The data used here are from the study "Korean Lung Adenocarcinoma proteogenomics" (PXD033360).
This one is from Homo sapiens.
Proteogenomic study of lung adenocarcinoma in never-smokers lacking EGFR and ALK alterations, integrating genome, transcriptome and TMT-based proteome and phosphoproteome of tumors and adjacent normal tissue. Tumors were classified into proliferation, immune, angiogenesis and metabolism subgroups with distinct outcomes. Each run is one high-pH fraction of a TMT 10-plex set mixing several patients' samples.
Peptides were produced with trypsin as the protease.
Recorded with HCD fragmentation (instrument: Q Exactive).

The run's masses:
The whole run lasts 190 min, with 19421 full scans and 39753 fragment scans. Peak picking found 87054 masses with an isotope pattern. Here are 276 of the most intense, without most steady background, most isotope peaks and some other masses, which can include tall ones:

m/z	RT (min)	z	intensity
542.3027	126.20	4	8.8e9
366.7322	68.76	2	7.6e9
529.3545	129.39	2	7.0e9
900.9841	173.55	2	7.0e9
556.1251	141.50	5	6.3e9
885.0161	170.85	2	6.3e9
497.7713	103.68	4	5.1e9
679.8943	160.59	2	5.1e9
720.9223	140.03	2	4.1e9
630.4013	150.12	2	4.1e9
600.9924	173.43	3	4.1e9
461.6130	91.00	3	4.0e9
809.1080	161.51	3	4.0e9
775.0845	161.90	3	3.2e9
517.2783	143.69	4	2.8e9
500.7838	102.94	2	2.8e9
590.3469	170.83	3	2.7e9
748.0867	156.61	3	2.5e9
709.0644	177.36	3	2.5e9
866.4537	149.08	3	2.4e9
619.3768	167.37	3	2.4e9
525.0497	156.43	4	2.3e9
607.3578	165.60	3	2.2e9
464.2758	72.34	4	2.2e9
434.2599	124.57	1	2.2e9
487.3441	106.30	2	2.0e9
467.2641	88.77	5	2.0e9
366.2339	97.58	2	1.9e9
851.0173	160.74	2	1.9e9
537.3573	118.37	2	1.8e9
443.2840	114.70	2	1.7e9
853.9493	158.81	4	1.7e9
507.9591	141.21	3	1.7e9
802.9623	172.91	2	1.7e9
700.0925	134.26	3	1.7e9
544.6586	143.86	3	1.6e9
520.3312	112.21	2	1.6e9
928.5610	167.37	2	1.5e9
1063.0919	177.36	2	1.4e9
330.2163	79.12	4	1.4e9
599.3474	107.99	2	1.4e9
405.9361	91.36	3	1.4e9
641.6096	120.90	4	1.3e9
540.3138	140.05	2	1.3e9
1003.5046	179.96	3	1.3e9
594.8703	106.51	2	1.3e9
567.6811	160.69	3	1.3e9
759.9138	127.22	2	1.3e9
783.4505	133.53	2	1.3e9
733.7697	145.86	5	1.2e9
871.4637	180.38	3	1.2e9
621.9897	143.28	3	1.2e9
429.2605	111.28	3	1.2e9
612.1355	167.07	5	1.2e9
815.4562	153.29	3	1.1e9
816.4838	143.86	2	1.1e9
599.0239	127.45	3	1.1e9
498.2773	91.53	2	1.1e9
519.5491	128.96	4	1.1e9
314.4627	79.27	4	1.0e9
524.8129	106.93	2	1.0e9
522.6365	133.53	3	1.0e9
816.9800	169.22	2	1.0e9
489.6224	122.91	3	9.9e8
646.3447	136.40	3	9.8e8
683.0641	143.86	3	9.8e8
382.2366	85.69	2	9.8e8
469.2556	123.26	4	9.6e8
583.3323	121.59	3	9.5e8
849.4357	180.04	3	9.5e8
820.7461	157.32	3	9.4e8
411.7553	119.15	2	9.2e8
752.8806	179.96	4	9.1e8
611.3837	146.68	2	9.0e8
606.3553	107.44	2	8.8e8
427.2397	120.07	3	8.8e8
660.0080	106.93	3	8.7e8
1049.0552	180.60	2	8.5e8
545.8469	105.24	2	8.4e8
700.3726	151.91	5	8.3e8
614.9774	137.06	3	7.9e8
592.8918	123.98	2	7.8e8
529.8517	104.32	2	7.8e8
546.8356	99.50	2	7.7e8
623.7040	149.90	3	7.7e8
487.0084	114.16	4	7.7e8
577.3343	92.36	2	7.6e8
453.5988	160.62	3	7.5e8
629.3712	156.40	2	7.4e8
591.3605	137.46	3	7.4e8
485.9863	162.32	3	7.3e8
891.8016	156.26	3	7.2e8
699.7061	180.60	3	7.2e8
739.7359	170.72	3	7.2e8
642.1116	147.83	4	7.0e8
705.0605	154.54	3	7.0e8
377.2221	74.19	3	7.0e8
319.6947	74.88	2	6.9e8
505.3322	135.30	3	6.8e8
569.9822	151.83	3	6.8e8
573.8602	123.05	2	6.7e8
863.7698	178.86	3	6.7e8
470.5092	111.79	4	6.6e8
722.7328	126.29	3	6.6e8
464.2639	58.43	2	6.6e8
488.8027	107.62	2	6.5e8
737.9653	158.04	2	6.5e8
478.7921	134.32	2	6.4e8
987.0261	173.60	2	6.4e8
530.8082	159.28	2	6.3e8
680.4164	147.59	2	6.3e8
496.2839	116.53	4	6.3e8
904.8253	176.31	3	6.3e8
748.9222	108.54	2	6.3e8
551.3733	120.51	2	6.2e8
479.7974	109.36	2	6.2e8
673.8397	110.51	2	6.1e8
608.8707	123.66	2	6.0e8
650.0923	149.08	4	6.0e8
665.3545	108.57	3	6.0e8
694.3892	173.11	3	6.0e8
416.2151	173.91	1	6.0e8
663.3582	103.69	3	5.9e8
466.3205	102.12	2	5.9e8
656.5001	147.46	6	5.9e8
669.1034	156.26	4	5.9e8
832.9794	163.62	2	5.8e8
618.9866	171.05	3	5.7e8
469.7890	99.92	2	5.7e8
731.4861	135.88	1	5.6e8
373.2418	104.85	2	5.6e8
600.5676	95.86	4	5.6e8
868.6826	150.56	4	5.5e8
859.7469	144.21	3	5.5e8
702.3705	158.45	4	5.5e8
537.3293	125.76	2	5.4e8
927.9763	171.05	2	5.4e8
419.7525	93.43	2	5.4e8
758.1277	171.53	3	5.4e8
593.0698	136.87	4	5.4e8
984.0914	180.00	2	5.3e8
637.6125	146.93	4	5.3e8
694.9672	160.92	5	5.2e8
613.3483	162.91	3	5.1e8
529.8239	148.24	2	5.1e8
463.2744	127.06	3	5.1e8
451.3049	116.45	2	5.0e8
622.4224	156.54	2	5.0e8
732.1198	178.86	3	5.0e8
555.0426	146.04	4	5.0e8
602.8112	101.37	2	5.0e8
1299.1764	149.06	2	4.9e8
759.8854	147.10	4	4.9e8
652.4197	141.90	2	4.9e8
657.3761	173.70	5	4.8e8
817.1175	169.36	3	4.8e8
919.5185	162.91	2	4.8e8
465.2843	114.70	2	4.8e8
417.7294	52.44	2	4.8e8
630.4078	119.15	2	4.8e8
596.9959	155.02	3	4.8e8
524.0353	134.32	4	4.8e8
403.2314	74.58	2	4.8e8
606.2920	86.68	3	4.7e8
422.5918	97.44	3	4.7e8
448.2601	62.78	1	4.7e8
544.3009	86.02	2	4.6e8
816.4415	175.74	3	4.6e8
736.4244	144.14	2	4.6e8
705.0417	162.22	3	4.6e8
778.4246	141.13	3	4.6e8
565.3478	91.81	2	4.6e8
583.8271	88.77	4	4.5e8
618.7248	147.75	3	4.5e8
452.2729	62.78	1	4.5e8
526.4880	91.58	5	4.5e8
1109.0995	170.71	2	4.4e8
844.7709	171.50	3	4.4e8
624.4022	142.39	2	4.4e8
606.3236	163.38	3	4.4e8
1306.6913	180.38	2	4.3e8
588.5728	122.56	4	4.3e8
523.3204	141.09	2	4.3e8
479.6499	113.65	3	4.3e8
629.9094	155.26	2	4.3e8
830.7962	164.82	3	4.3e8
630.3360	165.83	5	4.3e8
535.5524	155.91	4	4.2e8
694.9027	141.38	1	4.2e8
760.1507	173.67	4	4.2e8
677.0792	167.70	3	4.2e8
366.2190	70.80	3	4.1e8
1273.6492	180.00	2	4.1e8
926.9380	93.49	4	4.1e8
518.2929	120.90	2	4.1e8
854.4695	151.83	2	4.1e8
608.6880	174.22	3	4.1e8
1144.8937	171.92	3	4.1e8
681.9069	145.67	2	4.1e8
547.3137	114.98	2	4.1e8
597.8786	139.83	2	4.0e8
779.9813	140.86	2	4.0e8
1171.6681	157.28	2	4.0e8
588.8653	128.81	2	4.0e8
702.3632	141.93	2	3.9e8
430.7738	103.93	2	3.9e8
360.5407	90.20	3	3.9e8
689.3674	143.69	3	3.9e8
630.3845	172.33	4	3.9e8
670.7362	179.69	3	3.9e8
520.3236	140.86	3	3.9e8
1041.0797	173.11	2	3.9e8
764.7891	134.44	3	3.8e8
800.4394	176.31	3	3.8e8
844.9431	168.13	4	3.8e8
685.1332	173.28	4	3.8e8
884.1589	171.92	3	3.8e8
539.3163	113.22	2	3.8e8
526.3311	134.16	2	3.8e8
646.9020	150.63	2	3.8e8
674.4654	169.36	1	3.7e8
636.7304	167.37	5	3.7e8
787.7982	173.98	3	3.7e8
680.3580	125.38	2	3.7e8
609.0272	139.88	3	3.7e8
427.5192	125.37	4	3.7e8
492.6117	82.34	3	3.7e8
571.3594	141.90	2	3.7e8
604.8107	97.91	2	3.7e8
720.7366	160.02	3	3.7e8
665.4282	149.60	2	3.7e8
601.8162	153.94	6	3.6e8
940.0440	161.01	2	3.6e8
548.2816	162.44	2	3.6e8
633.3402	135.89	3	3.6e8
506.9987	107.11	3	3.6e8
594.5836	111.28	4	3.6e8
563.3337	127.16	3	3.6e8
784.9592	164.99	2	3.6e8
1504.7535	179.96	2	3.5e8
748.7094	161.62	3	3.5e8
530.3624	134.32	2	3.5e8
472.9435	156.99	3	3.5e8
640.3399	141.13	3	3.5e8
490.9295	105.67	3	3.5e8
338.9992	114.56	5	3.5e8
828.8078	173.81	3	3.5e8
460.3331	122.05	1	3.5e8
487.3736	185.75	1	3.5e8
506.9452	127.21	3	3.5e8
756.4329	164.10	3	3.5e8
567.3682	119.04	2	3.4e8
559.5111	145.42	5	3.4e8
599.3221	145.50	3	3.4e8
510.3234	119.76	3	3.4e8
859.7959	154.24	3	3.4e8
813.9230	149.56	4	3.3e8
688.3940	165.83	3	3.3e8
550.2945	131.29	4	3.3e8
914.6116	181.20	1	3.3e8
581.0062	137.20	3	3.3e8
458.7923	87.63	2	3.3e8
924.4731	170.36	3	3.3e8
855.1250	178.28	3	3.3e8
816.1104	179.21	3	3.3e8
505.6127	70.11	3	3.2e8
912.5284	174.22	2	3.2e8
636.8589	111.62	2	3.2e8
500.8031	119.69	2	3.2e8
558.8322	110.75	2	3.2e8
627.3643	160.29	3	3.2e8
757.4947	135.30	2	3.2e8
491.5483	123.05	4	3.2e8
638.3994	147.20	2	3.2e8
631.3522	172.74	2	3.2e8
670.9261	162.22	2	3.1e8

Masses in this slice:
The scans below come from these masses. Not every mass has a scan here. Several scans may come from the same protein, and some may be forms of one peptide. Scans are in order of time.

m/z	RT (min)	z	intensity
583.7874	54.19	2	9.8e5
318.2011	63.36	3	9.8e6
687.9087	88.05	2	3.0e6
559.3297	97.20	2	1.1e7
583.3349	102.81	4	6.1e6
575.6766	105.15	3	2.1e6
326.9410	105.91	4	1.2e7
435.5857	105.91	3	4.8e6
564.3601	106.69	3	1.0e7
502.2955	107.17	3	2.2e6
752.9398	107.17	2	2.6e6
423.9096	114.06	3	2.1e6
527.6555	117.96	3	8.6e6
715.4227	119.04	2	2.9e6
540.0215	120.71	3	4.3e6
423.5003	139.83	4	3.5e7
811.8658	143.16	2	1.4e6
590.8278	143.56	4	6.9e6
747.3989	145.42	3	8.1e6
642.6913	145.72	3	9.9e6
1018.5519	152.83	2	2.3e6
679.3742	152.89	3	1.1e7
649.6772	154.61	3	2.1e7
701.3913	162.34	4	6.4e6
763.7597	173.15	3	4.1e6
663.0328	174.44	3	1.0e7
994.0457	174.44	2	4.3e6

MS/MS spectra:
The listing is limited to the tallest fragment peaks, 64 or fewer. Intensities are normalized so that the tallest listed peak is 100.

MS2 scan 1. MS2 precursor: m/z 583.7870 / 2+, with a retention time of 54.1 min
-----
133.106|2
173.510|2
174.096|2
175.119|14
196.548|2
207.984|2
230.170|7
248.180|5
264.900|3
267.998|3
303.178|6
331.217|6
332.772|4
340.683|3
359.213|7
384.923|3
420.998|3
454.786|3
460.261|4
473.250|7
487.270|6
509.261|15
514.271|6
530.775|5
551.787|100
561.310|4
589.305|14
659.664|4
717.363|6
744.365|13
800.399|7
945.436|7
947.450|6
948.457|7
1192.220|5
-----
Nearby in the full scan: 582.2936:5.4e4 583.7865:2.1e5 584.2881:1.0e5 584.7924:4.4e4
ID: (+229.16)-ETEQM(+15.99)QR
Estimated confidence: 85%
Alternatives: n/a
Identified fragments: 551.787 -> p-CH4SO++, 175.119 -> y1, 589.305 -> b3, 744.365 -> y6-CH4SO, 359.213 -> b1, 230.170 -> intact tag, 800.399 -> b5-CH4SO, 331.217 -> a1, 303.178 -> y2, 514.271 -> y4-CH4SO, 717.363 -> b4, 561.310 -> a3, 460.261 -> b2

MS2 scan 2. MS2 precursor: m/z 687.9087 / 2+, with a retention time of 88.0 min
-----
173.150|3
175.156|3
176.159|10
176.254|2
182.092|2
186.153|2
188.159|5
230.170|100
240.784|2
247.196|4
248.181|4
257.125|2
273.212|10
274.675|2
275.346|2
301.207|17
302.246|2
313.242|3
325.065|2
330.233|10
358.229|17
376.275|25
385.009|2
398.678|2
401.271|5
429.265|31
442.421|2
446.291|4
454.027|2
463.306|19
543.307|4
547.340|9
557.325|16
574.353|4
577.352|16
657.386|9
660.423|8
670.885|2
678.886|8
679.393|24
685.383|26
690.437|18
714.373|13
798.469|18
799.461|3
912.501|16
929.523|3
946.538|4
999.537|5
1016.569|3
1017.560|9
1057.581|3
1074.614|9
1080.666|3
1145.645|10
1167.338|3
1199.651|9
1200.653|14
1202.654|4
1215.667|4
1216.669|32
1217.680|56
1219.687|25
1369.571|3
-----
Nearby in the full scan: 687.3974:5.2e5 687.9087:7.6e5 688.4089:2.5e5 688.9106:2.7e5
ID: (+229.16)-AQQQLNSK(+229.16)
Estimated confidence: 99%
Alternatives: n/a
Identified fragments: 230.170 -> intact tag, 429.265 -> b2, 685.383 -> b4, 376.275 -> y1, 679.393 -> p-NH3++, 463.306 -> y2, 690.437 -> y4, 798.469 -> b5, 301.207 -> b1, 557.325 -> b3, 912.501 -> b6, 577.352 -> y3, 273.212 -> a1, 1074.614 -> y7, 657.386 -> a4, 999.537 -> b7, 401.271 -> a2, 946.538 -> y6, 929.523 -> y6-NH3, 1057.581 -> y7-NH3

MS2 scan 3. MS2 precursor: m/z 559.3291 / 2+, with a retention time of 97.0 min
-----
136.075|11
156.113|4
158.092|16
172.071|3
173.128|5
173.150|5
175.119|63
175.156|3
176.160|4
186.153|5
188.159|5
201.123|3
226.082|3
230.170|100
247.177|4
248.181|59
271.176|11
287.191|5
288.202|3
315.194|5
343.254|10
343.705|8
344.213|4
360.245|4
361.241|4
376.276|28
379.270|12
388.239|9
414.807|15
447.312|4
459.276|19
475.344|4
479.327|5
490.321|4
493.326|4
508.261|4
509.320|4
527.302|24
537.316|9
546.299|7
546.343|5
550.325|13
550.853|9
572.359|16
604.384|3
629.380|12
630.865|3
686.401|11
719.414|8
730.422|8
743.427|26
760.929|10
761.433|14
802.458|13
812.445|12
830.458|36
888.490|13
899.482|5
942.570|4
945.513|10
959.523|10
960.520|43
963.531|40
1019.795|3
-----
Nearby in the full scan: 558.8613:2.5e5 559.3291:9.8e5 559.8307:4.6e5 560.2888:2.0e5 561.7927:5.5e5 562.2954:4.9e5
ID: (+229.16)-GTALGGGSIR
Estimated confidence: 99%
Alternatives: n/a
Identified fragments: 230.170 -> intact tag, 175.119 -> y1, 830.458 -> b8, 743.427 -> b7, 459.276 -> b3, 158.092 -> y1-NH3, 572.359 -> b4, 802.458 -> a8, 550.325 -> p-H2O++, 629.380 -> b5, 812.445 -> b8-H2O, 271.176 -> y2-NH3, 686.401 -> b6, 388.239 -> b2, 730.422 -> y8, 546.299 -> y6, 287.191 -> b1, 360.245 -> a2, 172.071 -> GGG internal, 288.202 -> y2

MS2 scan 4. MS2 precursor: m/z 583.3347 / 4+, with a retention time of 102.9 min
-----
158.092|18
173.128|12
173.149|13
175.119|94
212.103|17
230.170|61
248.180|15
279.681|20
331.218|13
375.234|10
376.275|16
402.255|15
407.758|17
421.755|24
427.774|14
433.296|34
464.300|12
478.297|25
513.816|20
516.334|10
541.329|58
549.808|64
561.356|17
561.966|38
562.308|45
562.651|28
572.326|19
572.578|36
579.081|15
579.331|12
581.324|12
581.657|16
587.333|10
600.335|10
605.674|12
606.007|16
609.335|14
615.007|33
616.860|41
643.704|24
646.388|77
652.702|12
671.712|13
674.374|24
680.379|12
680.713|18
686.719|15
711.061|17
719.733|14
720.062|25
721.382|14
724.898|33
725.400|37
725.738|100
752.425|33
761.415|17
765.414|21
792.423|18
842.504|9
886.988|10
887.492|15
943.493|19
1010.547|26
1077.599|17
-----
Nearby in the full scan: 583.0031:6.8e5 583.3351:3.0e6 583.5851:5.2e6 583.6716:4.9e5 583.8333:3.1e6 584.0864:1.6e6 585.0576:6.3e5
ID: (+229.16)-TARPNITDNK(+229.16)DGTITVR
Estimated confidence: 99%
Alternatives: n/a
Identified fragments: 175.119 -> y1, 646.388 -> y6, 549.808 -> b8++, 230.170 -> intact tag, 541.329 -> b3-NH3, 616.860 -> y9++, 725.400 -> y11++ isotope, 615.007 -> b13+++, 752.425 -> b5-NH3, 724.898 -> y11++, 674.374 -> y10++, 279.681 -> b3++, 158.092 -> y1-NH3, 761.415 -> y7, 212.103 -> PN internal, 581.657 -> b12+++ isotope, 579.081 -> p-NH3++++, 887.492 -> y14++ isotope, 402.255 -> b2, 331.218 -> b1, 652.702 -> b14+++, 579.331 -> p-NH3++++ isotope, 581.324 -> b12+++, 375.234 -> y3, 886.988 -> y14++, 587.333 -> DNK(+229.16) internal

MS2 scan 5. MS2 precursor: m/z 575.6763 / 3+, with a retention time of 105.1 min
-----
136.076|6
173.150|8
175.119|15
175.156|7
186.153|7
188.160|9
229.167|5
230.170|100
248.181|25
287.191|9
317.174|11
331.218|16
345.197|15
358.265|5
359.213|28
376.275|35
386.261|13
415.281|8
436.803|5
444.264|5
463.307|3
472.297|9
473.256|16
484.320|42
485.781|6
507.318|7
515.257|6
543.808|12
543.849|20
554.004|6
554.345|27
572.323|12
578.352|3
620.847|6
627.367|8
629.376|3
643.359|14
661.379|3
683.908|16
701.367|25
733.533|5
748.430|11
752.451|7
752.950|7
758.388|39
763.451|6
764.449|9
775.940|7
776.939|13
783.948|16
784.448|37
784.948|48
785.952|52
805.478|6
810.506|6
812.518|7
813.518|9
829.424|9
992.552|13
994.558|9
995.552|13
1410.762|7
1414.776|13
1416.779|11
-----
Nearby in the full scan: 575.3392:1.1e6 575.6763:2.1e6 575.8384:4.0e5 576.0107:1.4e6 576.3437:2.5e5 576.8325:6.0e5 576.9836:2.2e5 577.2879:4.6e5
ID: (+229.16)-ELGNDAYK(+229.16)K(+229.16)
Estimated confidence: 99%
Alternatives: n/a
Identified fragments: 230.170 -> intact tag, 484.320 -> y4++, 758.388 -> b5, 376.275 -> y1, 359.213 -> b1, 683.908 -> y8++, 331.218 -> a1, 643.359 -> b4, 472.297 -> b2, 829.424 -> b6, 627.367 -> y7++, 136.076 -> immonium Y, 733.533 -> y2, 358.265 -> y1-H2O

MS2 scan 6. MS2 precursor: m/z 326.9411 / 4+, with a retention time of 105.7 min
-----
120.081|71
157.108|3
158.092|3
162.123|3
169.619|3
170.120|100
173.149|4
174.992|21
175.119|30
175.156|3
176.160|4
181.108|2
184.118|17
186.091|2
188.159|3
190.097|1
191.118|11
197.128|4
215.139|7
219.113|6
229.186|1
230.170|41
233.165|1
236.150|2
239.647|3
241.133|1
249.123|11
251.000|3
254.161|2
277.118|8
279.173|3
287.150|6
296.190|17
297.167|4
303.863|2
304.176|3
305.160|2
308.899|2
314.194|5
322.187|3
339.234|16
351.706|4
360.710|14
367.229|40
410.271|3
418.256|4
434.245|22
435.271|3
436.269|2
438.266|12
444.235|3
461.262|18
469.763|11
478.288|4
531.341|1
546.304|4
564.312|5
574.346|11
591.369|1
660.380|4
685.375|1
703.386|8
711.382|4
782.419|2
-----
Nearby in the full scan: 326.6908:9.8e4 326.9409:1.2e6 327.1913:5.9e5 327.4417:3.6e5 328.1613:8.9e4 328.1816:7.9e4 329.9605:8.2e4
ID: (+229.16)-HAFEIFRR
Estimated confidence: 99%
Alternatives: n/a
Identified fragments: 120.081 -> immonium F, 230.170 -> intact tag, 367.229 -> b1, 175.119 -> y1, 434.245 -> y6++, 461.262 -> y3-NH3, 184.118 -> b1++, 296.190 -> y4++, 339.234 -> a1, 360.710 -> y5++, 438.266 -> b2, 249.123 -> FE-CO internal, 469.763 -> y7++, 574.346 -> y4-NH3, 191.118 -> AF-CO internal, 703.386 -> y5-NH3, 277.118 -> FE internal, 219.113 -> AF internal, 314.194 -> y2-NH3, 351.706 -> y5-H2O++, 478.288 -> y3, 546.304 -> EIFR internal, 239.647 -> y3++, 157.108 -> y1-H2O, 304.176 -> FR internal, 158.092 -> y1-NH3, 410.271 -> a2, 591.369 -> y4

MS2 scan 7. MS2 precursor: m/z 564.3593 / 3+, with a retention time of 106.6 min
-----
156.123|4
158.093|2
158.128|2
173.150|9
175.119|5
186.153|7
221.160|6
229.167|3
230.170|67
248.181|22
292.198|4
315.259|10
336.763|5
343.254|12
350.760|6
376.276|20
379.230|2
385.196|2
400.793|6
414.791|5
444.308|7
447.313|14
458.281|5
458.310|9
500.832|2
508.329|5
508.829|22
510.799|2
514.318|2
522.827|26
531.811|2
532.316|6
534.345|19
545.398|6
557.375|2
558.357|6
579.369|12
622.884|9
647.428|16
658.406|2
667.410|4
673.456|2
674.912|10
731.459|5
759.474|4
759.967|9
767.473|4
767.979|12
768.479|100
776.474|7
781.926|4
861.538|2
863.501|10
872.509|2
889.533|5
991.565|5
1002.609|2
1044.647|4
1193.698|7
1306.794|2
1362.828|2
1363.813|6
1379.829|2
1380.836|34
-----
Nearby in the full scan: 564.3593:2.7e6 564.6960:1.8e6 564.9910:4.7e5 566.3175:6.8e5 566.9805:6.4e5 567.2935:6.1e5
ID: (+229.16)-IK(+229.16)QSELSAK(+229.16)
Estimated confidence: 99%
Alternatives: n/a
Identified fragments: 230.170 -> intact tag, 522.827 -> b5++, 376.276 -> y1, 534.345 -> y3, 647.428 -> y4, 447.313 -> y2, 343.254 -> b1, 579.369 -> b6++, 674.912 -> y8++, 315.259 -> a1, 863.501 -> y6, 458.310 -> b4++, 622.884 -> b7++, 776.474 -> y5, 558.357 -> p-H2O+++, 350.760 -> b2++, 414.791 -> b3++, 991.565 -> y7, 1044.647 -> b5, 658.406 -> b8++, 514.318 -> b5-NH3++

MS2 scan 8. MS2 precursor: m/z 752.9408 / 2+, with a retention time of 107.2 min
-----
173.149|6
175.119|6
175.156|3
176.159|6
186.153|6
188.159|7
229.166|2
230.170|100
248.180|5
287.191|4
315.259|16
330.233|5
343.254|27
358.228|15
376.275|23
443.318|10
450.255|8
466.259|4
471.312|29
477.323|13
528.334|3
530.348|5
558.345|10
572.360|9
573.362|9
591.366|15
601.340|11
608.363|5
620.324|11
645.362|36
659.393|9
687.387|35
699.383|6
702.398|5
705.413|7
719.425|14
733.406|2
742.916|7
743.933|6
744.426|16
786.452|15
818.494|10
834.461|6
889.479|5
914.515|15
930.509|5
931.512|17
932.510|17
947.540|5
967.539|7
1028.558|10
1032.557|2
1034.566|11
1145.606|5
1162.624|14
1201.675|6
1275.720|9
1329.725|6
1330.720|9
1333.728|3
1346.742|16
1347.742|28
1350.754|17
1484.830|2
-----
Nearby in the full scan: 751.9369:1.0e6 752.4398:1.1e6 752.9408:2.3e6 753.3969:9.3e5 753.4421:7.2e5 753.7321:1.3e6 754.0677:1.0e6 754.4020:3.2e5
ID: (+229.16)-LQSEVQNTK(+229.16)
Estimated confidence: 99%
Alternatives: n/a
Identified fragments: 230.170 -> intact tag, 687.387 -> b4, 471.312 -> b2, 343.254 -> b1, 376.275 -> y1, 744.426 -> p-NH3++, 315.259 -> a1, 914.515 -> b6, 786.452 -> b5, 591.366 -> y3, 719.425 -> y4, 1162.624 -> y8, 477.323 -> y2, 1034.566 -> y7, 558.345 -> b3, 1028.558 -> b7, 443.318 -> a2, 818.494 -> y5, 659.393 -> a4, 743.933 -> p-H2O++, 702.398 -> y4-NH3, 930.509 -> y6-NH3, 530.348 -> a3, 947.540 -> y6, 1145.606 -> y8-NH3

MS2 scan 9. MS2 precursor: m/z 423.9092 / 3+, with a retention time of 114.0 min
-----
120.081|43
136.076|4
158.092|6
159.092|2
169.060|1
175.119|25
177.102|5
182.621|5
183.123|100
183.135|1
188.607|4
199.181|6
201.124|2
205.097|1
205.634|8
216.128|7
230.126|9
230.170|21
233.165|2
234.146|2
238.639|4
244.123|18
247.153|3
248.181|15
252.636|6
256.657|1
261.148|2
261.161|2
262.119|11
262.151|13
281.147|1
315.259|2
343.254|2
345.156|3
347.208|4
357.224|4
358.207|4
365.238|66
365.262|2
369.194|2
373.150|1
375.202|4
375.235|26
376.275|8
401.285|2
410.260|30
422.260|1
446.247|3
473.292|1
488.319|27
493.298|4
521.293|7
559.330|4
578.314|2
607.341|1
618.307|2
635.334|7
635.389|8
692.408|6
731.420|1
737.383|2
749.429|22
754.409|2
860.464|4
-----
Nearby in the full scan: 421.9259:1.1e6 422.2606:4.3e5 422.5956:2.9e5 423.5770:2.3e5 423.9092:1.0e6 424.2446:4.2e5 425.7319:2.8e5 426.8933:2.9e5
ID: (+229.16)-YQGGFLISR
Estimated confidence: 99%
Alternatives: n/a
Identified fragments: 365.238 -> a1, 120.081 -> immonium F, 488.319 -> y4, 375.235 -> y3, 175.119 -> y1, 749.429 -> y7, 230.170 -> intact tag, 262.151 -> y2, 262.119 -> GGF internal, 635.389 -> y5, 635.334 -> b4, 521.293 -> b2, 158.092 -> y1-NH3, 692.408 -> y6, 177.102 -> GF-CO internal, 493.298 -> a2, 375.202 -> GGFL internal, 136.076 -> immonium Y, 357.224 -> y3-H2O, 358.207 -> y3-NH3, 860.464 -> y8-NH3, 578.314 -> b3, 618.307 -> b4-NH3, 261.161 -> FL internal, 233.165 -> FL-CO internal, 201.124 -> IS internal, 205.097 -> GF internal, 731.420 -> y7-H2O, 607.341 -> a4

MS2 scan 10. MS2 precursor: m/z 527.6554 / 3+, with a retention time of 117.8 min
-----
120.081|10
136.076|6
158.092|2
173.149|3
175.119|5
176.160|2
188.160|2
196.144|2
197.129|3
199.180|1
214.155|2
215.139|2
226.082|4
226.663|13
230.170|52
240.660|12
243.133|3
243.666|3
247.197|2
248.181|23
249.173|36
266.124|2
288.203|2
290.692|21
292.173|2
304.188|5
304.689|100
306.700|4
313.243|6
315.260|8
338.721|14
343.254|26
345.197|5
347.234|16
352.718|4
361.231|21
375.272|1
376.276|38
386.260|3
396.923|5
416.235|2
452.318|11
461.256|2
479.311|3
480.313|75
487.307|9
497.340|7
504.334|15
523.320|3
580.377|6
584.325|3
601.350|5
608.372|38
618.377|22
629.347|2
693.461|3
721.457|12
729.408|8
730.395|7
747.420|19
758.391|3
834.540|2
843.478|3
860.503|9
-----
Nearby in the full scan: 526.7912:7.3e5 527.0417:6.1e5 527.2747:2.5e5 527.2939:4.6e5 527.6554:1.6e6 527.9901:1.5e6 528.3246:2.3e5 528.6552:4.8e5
ID: (+229.16)-LHQLLENQK(+229.16)
Estimated confidence: 99%
Alternatives: n/a
Identified fragments: 304.689 -> b3++, 480.313 -> b2, 230.170 -> intact tag, 608.372 -> b3, 376.276 -> y1, 343.254 -> b1, 618.377 -> y3, 361.231 -> b4++, 747.420 -> y4, 504.334 -> y2, 721.457 -> b4, 240.660 -> b2++, 452.318 -> a2, 860.503 -> y5, 315.260 -> a1, 729.408 -> y4-H2O, 730.395 -> y4-NH3, 580.377 -> a3, 601.350 -> y3-NH3, 352.718 -> b4-NH3++, 843.478 -> y5-NH3, 243.133 -> LE internal, 693.461 -> a4, 834.540 -> b5, 266.124 -> HQ internal, 215.139 -> LE-CO internal

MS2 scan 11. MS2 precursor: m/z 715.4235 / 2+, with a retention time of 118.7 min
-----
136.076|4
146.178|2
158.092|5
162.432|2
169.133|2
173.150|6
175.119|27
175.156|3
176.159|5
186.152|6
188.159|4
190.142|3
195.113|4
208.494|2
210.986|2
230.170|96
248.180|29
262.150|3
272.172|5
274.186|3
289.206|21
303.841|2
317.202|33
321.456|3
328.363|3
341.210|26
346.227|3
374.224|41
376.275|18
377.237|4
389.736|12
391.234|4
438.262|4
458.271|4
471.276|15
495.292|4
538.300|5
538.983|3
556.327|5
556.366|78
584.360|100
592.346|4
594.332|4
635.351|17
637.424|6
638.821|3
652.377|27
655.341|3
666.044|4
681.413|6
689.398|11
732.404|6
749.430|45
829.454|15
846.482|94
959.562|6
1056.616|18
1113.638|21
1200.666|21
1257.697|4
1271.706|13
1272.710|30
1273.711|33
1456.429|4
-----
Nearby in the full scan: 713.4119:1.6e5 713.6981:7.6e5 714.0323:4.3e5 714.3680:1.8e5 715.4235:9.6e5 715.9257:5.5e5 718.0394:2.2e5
ID: (+229.16)-SGPLPPPPPVSR
Estimated confidence: 99%
Alternatives: n/a
Identified fragments: 584.360 -> b4, 230.170 -> intact tag, 846.482 -> y8, 556.366 -> a4, 749.430 -> y7, 374.224 -> b2, 317.202 -> b1, 652.377 -> y6, 175.119 -> y1, 289.206 -> a1, 1113.638 -> y11, 1056.616 -> y10, 635.351 -> y6-NH3, 471.276 -> b3, 829.454 -> y8-NH3, 681.413 -> b5, 732.404 -> y7-NH3, 959.562 -> y9, 538.300 -> y5-NH3, 158.092 -> y1-NH3, 391.234 -> PPPV internal, 195.113 -> PP internal, 458.271 -> y4, 346.227 -> a2, 262.150 -> y2

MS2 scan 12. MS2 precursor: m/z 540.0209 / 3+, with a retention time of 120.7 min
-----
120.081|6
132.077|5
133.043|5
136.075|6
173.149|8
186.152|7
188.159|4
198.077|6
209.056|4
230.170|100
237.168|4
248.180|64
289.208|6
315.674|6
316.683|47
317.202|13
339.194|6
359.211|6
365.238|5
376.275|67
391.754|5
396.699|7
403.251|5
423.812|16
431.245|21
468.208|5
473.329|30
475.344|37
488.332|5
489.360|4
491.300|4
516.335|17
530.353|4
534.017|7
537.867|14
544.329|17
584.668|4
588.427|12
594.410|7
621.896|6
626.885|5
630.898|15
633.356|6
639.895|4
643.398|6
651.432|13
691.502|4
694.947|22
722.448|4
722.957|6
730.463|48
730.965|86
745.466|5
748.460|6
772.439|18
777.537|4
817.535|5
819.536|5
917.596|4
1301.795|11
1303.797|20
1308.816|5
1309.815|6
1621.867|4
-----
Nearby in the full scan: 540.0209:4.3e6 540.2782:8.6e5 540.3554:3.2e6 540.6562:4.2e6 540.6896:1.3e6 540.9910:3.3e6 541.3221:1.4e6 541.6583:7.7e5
ID: (+229.16)-SNIVELK(+229.16)K(+229.16)
Estimated confidence: 99%
Alternatives: n/a
Identified fragments: 230.170 -> intact tag, 376.275 -> y1, 431.245 -> b2, 772.439 -> b5, 544.329 -> b3, 516.335 -> a3, 423.812 -> y3++, 537.867 -> y5++, 317.202 -> b1, 651.432 -> y7++, 534.017 -> p-H2O+++, 594.410 -> y6++, 621.896 -> b7++, 643.398 -> b4, 289.208 -> a1, 403.251 -> a2, 488.332 -> y4++

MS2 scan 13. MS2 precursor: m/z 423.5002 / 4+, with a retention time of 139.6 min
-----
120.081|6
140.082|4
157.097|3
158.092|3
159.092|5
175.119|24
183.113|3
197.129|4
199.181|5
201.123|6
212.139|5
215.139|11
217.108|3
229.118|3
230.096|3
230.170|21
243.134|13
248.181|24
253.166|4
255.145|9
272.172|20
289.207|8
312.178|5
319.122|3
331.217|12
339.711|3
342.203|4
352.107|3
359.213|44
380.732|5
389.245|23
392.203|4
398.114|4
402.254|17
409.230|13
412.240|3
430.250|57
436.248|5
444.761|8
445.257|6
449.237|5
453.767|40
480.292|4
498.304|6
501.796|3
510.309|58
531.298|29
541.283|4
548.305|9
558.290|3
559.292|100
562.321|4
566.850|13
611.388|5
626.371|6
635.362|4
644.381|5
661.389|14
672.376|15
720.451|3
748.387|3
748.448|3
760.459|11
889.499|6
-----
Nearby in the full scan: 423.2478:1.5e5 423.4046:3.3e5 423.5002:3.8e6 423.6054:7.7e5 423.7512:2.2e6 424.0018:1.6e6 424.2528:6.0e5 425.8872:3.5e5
ID: (+229.16)-EAEILEVLRHPR
Estimated confidence: 99%
Alternatives: n/a
Identified fragments: 559.292 -> b3, 510.309 -> y8++, 430.250 -> b2, 359.213 -> b1, 453.767 -> y7++, 531.298 -> a3, 175.119 -> y1, 389.245 -> y6++, 230.170 -> intact tag, 272.172 -> y2, 402.254 -> a2, 672.376 -> b4, 661.389 -> y5-NH3, 566.850 -> y9++, 243.134 -> EI internal, 409.230 -> y3, 331.217 -> a1, 215.139 -> EI-CO internal, 760.459 -> y6-NH3, 255.145 -> y2-NH3, 548.305 -> y4-NH3, 444.761 -> y7-H2O++, 201.123 -> EV-CO internal, 889.499 -> y7-NH3, 498.304 -> EVLR internal, 445.257 -> y7-NH3++, 380.732 -> y6-NH3++, 644.381 -> a4, 541.283 -> b3-H2O, 392.203 -> y3-NH3, 342.203 -> LEV internal, 501.796 -> y8-NH3++, 339.711 -> y5++, 158.092 -> y1-NH3, 229.118 -> EV internal, 412.240 -> b2-H2O

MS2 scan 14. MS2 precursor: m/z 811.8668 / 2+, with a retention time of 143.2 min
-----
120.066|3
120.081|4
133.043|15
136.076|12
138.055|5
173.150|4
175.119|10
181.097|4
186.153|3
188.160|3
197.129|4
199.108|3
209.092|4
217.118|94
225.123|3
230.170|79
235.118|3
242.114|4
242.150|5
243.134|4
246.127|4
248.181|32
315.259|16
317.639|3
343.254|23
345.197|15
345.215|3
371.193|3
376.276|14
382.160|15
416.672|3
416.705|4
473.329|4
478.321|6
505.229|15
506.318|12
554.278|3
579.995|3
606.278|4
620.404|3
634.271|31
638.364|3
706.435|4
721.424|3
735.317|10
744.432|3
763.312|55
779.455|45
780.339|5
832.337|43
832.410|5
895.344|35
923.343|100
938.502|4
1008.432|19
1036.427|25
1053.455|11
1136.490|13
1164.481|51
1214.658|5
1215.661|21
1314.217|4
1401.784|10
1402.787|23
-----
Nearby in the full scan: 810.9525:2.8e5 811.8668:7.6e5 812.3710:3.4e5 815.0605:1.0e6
ID: (+229.16)-DC(+57.02)EEC(+57.02)IQLEPT
Estimated confidence: 99%
Alternatives: n/a
Identified fragments: 923.343 -> b5, 217.118 -> y2, 230.170 -> intact tag, 763.312 -> b4, 1164.481 -> b7, 895.344 -> a5, 634.271 -> b3, 1036.427 -> b6, 1008.432 -> a6, 345.197 -> b1, 505.229 -> b2, 133.043 -> immonium C(cam), 1136.490 -> a7, 735.317 -> a4, 242.150 -> IQ internal, 606.278 -> a3, 243.134 -> LE internal, 371.193 -> QLE internal, 225.123 -> LE-H2O internal, 120.066 -> y1, 199.108 -> y2-H2O

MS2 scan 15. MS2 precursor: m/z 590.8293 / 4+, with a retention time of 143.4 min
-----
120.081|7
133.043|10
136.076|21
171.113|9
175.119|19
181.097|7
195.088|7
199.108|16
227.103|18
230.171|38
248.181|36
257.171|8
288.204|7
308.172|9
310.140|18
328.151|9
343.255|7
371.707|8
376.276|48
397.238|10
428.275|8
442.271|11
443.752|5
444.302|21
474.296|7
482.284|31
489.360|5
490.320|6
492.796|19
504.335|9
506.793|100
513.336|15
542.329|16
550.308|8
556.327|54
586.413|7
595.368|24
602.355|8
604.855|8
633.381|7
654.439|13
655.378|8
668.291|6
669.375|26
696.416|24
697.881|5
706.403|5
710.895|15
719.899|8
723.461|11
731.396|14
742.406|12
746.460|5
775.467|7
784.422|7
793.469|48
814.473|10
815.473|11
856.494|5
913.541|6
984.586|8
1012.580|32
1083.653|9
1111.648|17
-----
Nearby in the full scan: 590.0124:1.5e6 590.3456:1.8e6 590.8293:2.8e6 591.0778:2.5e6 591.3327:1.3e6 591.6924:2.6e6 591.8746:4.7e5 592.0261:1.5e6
ID: (+229.16)-RTWPLEVPETEPTLGHLR
Estimated confidence: 99%
Alternatives: n/a
Identified fragments: 506.793 -> b6++, 556.327 -> b7++, 793.469 -> y7, 230.171 -> intact tag, 1012.580 -> b6, 482.284 -> y4, 669.375 -> b9++, 595.368 -> y5, 696.416 -> y6, 175.119 -> y1, 227.103 -> PE internal, 310.140 -> PET-H2O internal, 1111.648 -> b7, 199.108 -> PT internal, 710.895 -> b10-H2O++, 442.271 -> b5++, 397.238 -> y7++, 171.113 -> LG internal, 308.172 -> y8+++, 1083.653 -> a7, 328.151 -> PET internal, 719.899 -> b10++, 604.855 -> b8++, 984.586 -> a6, 195.088 -> GH internal, 181.097 -> PT-H2O internal, 288.204 -> y2, 784.422 -> b11++
Probable second peptide in the scan: (+229.16)-TLPLC(+57.02)VIGGDHK(+229.16)/3 at m/z 590.01, with 376.276 -> y1, 444.302 -> b2, 513.336 -> y2, 654.439 -> b4, 742.406 -> y5, 814.473 -> b5, 913.541 -> b6

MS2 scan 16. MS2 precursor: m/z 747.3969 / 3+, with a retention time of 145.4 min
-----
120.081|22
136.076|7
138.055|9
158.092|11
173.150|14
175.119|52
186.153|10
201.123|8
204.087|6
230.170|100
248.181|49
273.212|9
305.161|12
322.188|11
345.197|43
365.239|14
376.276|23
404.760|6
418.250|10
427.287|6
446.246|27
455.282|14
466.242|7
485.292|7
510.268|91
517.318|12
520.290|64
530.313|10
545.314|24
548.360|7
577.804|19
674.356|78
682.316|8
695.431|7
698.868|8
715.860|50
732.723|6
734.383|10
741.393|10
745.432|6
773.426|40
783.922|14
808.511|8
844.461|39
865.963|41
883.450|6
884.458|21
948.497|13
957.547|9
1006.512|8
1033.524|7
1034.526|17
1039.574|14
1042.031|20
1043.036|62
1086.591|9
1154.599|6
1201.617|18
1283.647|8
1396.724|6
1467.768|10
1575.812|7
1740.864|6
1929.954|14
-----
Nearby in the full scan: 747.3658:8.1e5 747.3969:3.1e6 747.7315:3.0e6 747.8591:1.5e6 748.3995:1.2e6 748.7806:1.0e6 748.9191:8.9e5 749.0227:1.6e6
ID: (+229.16)-DTVEVALEDK(+229.16)GDSTFR
Estimated confidence: 99%
Alternatives: n/a
Identified fragments: 230.170 -> intact tag, 510.268 -> y4, 674.356 -> b4, 520.290 -> y7++, 175.119 -> y1, 345.197 -> b1, 865.963 -> b12++, 773.426 -> b5, 844.461 -> b6, 446.246 -> b2, 545.314 -> b3, 120.081 -> immonium F, 577.804 -> y8++, 1201.617 -> b9, 783.922 -> y12++, 1039.574 -> y7, 948.497 -> y15++, 305.161 -> y2-NH3, 517.318 -> a3, 158.092 -> y1-NH3, 322.188 -> y2, 1467.768 -> y11, 418.250 -> a2, 734.383 -> y11++, 741.393 -> p-H2O+++, 530.313 -> DK(+229.16)G internal, 1086.591 -> b8, 957.547 -> b7, 201.123 -> TV internal, 698.868 -> y10++, 1283.647 -> y9, 682.316 -> y6, 1396.724 -> y10, 1154.599 -> y8, 745.432 -> a5

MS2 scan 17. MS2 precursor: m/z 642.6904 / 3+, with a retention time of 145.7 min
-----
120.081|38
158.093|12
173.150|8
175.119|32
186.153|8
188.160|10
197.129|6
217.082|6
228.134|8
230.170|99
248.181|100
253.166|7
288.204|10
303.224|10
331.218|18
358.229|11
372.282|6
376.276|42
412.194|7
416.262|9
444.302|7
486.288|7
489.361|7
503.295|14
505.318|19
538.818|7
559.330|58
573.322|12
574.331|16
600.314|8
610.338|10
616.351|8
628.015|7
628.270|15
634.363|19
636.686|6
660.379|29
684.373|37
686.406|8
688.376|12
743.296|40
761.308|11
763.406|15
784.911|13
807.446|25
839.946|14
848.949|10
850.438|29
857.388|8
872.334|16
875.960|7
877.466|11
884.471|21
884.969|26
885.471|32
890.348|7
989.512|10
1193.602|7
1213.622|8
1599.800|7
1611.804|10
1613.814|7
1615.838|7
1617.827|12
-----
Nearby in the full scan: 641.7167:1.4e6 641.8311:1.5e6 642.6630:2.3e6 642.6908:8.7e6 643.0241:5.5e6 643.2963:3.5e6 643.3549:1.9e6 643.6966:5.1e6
ID: (+229.16)-TLDTFLRSEEEK(+229.16)
Estimated confidence: 99%
Alternatives: n/a
Identified fragments: 230.170 -> intact tag, 559.330 -> b3, 376.276 -> y1, 120.081 -> immonium F, 684.373 -> y9++, 660.379 -> b4, 850.438 -> y5, 807.446 -> b5, 505.318 -> y2, 634.363 -> y3, 331.218 -> b1, 763.406 -> y4, 989.512 -> y6-NH3, 303.224 -> a1, 616.351 -> y3-H2O, 444.302 -> b2, 253.166 -> y2++, 538.818 -> b7++, 636.686 -> p-H2O+++

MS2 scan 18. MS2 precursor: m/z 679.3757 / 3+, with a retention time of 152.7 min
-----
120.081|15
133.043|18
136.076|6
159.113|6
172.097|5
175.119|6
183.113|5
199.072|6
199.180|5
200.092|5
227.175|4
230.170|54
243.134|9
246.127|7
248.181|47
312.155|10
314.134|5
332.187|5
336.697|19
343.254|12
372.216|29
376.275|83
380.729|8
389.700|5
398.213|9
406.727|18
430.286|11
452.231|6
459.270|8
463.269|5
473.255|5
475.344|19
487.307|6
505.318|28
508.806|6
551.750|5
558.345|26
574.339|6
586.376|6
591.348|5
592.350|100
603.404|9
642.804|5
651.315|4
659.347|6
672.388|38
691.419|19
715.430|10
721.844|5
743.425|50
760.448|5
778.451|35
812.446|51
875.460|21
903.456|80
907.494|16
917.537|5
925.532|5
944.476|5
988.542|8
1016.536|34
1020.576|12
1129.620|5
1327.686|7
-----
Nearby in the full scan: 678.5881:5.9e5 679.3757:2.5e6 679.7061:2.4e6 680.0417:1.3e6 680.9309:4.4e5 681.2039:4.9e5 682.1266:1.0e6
ID: (+229.16)-LSQNAC(+57.02)ILESVSEK(+229.16)
Estimated confidence: 99%
Alternatives: n/a
Identified fragments: 592.350 -> y3, 376.275 -> y1, 903.456 -> b6, 230.170 -> intact tag, 743.425 -> b5, 672.388 -> b4, 778.451 -> y5, 1016.536 -> b7, 505.318 -> y2, 558.345 -> b3, 875.460 -> a6, 691.419 -> y4, 133.043 -> immonium C(cam), 907.494 -> y6, 1020.576 -> y7, 343.254 -> b1, 430.286 -> b2, 715.430 -> a5, 243.134 -> LE internal, 988.542 -> a7, 1327.686 -> b10-H2O, 574.339 -> y3-H2O, 487.307 -> y2-H2O, 1129.620 -> b8, 199.180 -> IL-CO internal, 227.175 -> IL internal

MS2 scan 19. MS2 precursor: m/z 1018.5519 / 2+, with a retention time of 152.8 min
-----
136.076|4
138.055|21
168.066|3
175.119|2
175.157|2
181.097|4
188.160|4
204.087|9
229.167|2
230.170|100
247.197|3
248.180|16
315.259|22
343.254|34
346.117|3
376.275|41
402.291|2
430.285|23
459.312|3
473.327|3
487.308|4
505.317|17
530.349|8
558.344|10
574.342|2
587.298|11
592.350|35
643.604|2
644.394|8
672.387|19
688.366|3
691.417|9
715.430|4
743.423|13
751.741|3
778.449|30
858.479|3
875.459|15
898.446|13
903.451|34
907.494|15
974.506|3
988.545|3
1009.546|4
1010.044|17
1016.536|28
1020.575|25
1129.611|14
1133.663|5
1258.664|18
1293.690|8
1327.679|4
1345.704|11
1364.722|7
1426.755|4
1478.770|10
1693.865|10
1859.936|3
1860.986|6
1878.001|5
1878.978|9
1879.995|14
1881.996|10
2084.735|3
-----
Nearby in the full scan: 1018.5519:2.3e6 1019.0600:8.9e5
The same neutral mass as scan 18, in a different charge state and at about the same time. Recurring here: that scan's b7, y1, y2, y3, y4, y5, y6 and y7.
ID: (+229.16)-LSQNAC(+57.02)ILESVSEK(+229.16)
Estimated confidence: 90%
Alternatives: n/a
Identified fragments: 230.170 -> intact tag, 376.275 -> y1, 592.350 -> y3, 343.254 -> b1, 903.451 -> b6, 778.449 -> y5, 1016.536 -> b7, 1020.575 -> y7, 430.285 -> b2, 315.259 -> a1, 672.387 -> b4, 1258.664 -> b9, 1010.044 -> p-NH3++, 505.317 -> y2, 907.494 -> y6, 875.459 -> a6, 743.423 -> b5, 1345.704 -> b10, 1478.770 -> y11, 558.344 -> b3, 1693.865 -> y13, 691.417 -> y4, 644.394 -> a4, 530.349 -> a3, 1293.690 -> y9, 1364.722 -> y10, 1133.663 -> y8, 1009.546 -> p-H2O++, 1327.679 -> b10-H2O, 1426.755 -> b11-H2O, 715.430 -> a5, 487.308 -> y2-H2O, 988.545 -> a7, 346.117 -> NAC(+57.02) internal, 574.342 -> y3-H2O, 402.291 -> a2

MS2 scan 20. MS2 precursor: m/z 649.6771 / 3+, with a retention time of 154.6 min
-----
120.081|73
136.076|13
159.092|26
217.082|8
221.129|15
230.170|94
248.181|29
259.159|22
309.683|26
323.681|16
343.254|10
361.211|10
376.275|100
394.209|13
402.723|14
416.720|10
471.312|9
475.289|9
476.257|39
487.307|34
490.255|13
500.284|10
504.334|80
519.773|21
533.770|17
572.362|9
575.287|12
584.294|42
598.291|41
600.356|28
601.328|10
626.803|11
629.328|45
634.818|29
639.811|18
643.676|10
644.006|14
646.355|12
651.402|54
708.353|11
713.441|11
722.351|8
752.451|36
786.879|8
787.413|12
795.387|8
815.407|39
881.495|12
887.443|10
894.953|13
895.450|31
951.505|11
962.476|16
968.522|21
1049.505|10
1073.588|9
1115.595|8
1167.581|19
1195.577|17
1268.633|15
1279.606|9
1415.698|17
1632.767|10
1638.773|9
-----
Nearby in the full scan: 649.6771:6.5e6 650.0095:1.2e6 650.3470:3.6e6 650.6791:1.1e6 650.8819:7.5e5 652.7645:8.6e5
ID: (+229.16)-MREWFSETFQK(+229.16)
Estimated confidence: 99%
Alternatives: n/a
Identified fragments: 376.275 -> y1, 230.170 -> intact tag, 504.334 -> y2, 120.081 -> immonium F, 651.402 -> y3, 629.328 -> b3-NH3, 598.291 -> b7++, 476.257 -> y6-NH3++, 815.407 -> b4-NH3, 752.451 -> y4, 487.307 -> y2-NH3, 159.092 -> immonium W, 259.159 -> b2++, 968.522 -> y6, 1167.581 -> a7, 639.811 -> b8-H2O++, 533.770 -> b6++, 1195.577 -> b7, 962.476 -> b5-NH3, 323.681 -> b3++, 644.006 -> p-NH3+++, 490.255 -> b5++, 646.355 -> b3, 881.495 -> y5, 951.505 -> y6-NH3, 500.284 -> b2-NH3, 416.720 -> b4++, 1049.505 -> b6-NH3, 361.211 -> b1, 643.676 -> p-H2O+++, 1279.606 -> b8-NH3, 722.351 -> b9++, 217.082 -> SE internal, 1115.595 -> y7

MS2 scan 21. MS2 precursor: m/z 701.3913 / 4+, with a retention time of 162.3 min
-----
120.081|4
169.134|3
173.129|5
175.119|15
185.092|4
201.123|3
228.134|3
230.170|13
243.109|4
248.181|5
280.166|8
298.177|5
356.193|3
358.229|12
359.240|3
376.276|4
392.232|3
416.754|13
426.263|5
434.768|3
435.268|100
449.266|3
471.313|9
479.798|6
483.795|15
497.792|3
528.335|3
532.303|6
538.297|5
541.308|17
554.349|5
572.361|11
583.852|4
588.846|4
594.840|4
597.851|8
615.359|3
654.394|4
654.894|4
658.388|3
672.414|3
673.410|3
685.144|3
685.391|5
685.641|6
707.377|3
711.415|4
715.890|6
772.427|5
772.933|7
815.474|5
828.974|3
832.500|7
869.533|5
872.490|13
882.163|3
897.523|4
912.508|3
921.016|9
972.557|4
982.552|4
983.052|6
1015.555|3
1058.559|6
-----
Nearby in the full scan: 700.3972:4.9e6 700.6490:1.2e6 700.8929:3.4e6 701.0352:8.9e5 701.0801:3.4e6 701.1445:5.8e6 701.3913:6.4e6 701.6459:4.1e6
ID: (+229.16)-QLTEM(+15.99)LPSILNQLGADSLTSLRR at M+1
Estimated confidence: 98%
Alternatives: n/a
Identified fragments: 175.119 -> y1, 230.170 -> intact tag, 416.754 -> y7++, 872.490 -> y16++, 358.229 -> b1, 572.361 -> b3, 471.313 -> b2, 921.016 -> y17++, 280.166 -> LPS-H2O internal, 832.500 -> y7, 772.933 -> y14++ isotope, 685.641 -> p-CH4SO++++ 2nd isotope, 715.890 -> y13++, 554.349 -> b3-H2O, 815.474 -> y7-NH3, 538.297 -> y10++, 772.427 -> y14++, 298.177 -> LPS internal, 685.391 -> p-CH4SO++++ isotope, 594.840 -> y11++, 897.523 -> b6-CH4SO, 356.193 -> LNQ internal, 912.508 -> y17-NH3++, 615.359 -> y5-NH3, 707.377 -> y13-NH3++, 828.974 -> y15++, 685.144 -> p-CH4SO++++

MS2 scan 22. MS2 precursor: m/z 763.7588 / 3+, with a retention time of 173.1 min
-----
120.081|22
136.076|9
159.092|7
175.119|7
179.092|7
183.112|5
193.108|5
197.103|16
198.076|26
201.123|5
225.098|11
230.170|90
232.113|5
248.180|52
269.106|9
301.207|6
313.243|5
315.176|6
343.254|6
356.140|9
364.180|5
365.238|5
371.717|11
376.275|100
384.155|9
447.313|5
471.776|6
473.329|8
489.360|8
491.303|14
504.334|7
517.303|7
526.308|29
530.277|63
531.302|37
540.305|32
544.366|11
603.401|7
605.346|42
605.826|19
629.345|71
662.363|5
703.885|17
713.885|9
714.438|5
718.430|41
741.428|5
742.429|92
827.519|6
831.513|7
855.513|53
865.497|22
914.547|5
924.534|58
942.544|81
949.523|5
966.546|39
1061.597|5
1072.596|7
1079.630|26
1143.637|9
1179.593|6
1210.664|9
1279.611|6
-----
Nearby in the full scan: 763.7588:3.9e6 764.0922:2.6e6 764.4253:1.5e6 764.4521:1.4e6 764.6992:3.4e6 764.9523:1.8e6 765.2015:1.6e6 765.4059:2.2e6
ID: (+229.16)-ANDVLLSHMITFLNDK(+229.16)
Estimated confidence: 99%
Alternatives: n/a
Identified fragments: 376.275 -> y1, 742.429 -> b5, 230.170 -> intact tag, 942.544 -> b7, 629.345 -> b4, 530.277 -> b3, 924.534 -> b7-H2O, 855.513 -> b6, 605.346 -> y3, 718.430 -> y4, 966.546 -> y6, 531.302 -> b8-H2O++, 540.305 -> b8++, 1079.630 -> y7, 120.081 -> immonium F, 865.497 -> y5, 605.826 -> b9++, 703.885 -> b11-H2O++, 197.103 -> SH-CO internal, 491.303 -> y2, 225.098 -> SH internal, 269.106 -> HM internal, 356.140 -> SHM internal, 301.207 -> b1, 827.519 -> a6, 201.123 -> LS internal, 949.523 -> y6-NH3, 914.547 -> a7, 662.363 -> b10++, 1061.597 -> b8-H2O, 183.112 -> LS-H2O internal, 714.438 -> a5

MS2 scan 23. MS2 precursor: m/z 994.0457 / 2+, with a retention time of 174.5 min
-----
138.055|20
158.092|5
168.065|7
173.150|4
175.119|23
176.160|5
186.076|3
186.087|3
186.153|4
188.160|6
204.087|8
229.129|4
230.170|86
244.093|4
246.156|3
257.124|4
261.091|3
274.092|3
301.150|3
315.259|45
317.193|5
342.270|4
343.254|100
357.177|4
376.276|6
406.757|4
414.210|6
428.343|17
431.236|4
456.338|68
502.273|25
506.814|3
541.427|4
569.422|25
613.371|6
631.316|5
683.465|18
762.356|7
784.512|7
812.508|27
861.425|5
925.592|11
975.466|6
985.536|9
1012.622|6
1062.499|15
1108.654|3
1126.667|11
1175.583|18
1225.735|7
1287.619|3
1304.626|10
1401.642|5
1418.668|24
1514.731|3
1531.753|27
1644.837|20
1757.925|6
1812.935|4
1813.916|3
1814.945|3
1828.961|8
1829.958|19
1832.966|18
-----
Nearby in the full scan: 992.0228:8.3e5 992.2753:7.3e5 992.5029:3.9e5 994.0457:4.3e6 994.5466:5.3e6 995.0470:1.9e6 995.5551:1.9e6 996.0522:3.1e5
ID: (+229.16)-LIINELSNVMEANAAR
Estimated confidence: 99%
Alternatives: n/a
Identified fragments: 343.254 -> b1, 230.170 -> intact tag, 456.338 -> b2, 315.259 -> a1, 1531.753 -> y14, 812.508 -> b5, 569.422 -> b3, 502.273 -> y5, 1418.668 -> y13, 175.119 -> y1, 1644.837 -> y15, 1175.583 -> y11, 683.465 -> b4, 428.343 -> a2, 1062.499 -> y10, 925.592 -> b6, 1126.667 -> b8, 1304.626 -> y12, 985.536 -> p-NH3++, 762.356 -> y7, 784.512 -> a5, 1225.735 -> b9, 414.210 -> y4-NH3, 1012.622 -> b7, 975.466 -> y9, 158.092 -> y1-NH3, 861.425 -> y8, 1401.642 -> y13-NH3, 631.316 -> y6, 317.193 -> y3, 357.177 -> INE internal, 541.427 -> a3, 431.236 -> y4, 229.129 -> y2-NH3, 257.124 -> ANA internal, 244.093 -> NE internal, 1514.731 -> y14-NH3, 1108.654 -> b8-H2O, 246.156 -> y2, 261.091 -> ME internal, 301.150 -> SNV internal, 186.087 -> AN internal

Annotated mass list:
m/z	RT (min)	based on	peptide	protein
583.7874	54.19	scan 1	(+229.16)-ETEQM(+15.99)QR	SLK
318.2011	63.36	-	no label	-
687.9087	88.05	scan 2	(+229.16)-AQQQLNSK(+229.16)	SLK
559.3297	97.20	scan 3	(+229.16)-GTALGGGSIR	WIPF1
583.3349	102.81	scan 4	(+229.16)-TARPNITDNK(+229.16)DGTITVR	FLNC
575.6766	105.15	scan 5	(+229.16)-ELGNDAYK(+229.16)K(+229.16)	STIP1
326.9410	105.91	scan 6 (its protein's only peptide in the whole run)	(+229.16)-HAFEIFRR	CUL3 (rests on one peptide)
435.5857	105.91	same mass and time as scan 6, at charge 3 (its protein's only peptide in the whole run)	(+229.16)-HAFEIFRR	CUL3 (rests on one peptide)
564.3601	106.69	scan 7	(+229.16)-IK(+229.16)QSELSAK(+229.16)	APOC1
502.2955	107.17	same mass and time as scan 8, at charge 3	(+229.16)-LQSEVQNTK(+229.16)	UACA
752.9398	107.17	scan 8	(+229.16)-LQSEVQNTK(+229.16)	UACA
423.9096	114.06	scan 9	(+229.16)-YQGGFLISR	NPEPPS
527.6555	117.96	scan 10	(+229.16)-LHQLLENQK(+229.16)	UACA
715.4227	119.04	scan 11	(+229.16)-SGPLPPPPPVSR	WIPF1
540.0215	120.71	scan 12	(+229.16)-SNIVELK(+229.16)K(+229.16)	UACA
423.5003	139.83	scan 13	(+229.16)-EAEILEVLRHPR	CPOX
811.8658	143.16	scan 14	(+229.16)-DC(+57.02)EEC(+57.02)IQLEPT	STIP1
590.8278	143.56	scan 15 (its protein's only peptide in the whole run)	(+229.16)-RTWPLEVPETEPTLGHLR	FBXO7 (rests on one peptide)
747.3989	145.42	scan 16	(+229.16)-DTVEVALEDK(+229.16)GDSTFR	FLNC
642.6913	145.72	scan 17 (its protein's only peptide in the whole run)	(+229.16)-TLDTFLRSEEEK(+229.16)	TMEM209 (rests on one peptide)
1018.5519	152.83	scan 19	(+229.16)-LSQNAC(+57.02)ILESVSEK(+229.16)	SLK
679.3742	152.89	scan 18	(+229.16)-LSQNAC(+57.02)ILESVSEK(+229.16)	SLK
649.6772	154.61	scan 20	(+229.16)-MREWFSETFQK(+229.16)	APOC1
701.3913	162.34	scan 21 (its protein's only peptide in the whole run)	(+229.16)-QLTEM(+15.99)LPSILNQLGADSLTSLRR at M+1	BTF3 (rests on one peptide)
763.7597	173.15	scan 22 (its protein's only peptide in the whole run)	(+229.16)-ANDVLLSHMITFLNDK(+229.16)	PIK3R4 (rests on one peptide)
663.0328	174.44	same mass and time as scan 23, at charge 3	(+229.16)-LIINELSNVMEANAAR	IPO9
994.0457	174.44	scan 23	(+229.16)-LIINELSNVMEANAAR	IPO9

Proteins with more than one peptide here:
- Scans 1, 2, 18 and 19: 3 peptides of STE20-like serine/threonine-protein kinase (SLK, Q9H2G2). These scans cover residues 353-366, 844-851 and 1045-1051 of its 1235 residues.
- Scans 3 and 11: 2 peptides of WAS/WASL-interacting protein family member 1 (WIPF1, O43516). These scans cover residues 227-236 and 376-387 of its 503 residues.
- Scans 4 and 16: 2 peptides of Filamin-C (FLNC, Q14315). These scans cover residues 422-437 and 1809-1825 of its 2725 residues.
- Scans 5 and 14: 2 peptides of Stress-induced-phosphoprotein 1 (STIP1, P31948). These scans cover residues 230-238 and 416-426 of its 543 residues.
- Scans 7 and 20: 2 peptides of Apolipoprotein C-I (APOC1, P02654). These scans cover residues 55-74 of its 83 residues.
- Scans 8, 10 and 12: 3 peptides of Uveal autoantigen with coiled-coil domains and ankyrin repeats (UACA, Q9BZF9). These scans cover residues 818-825, 1152-1160 and 1204-1212 of its 1416 residues.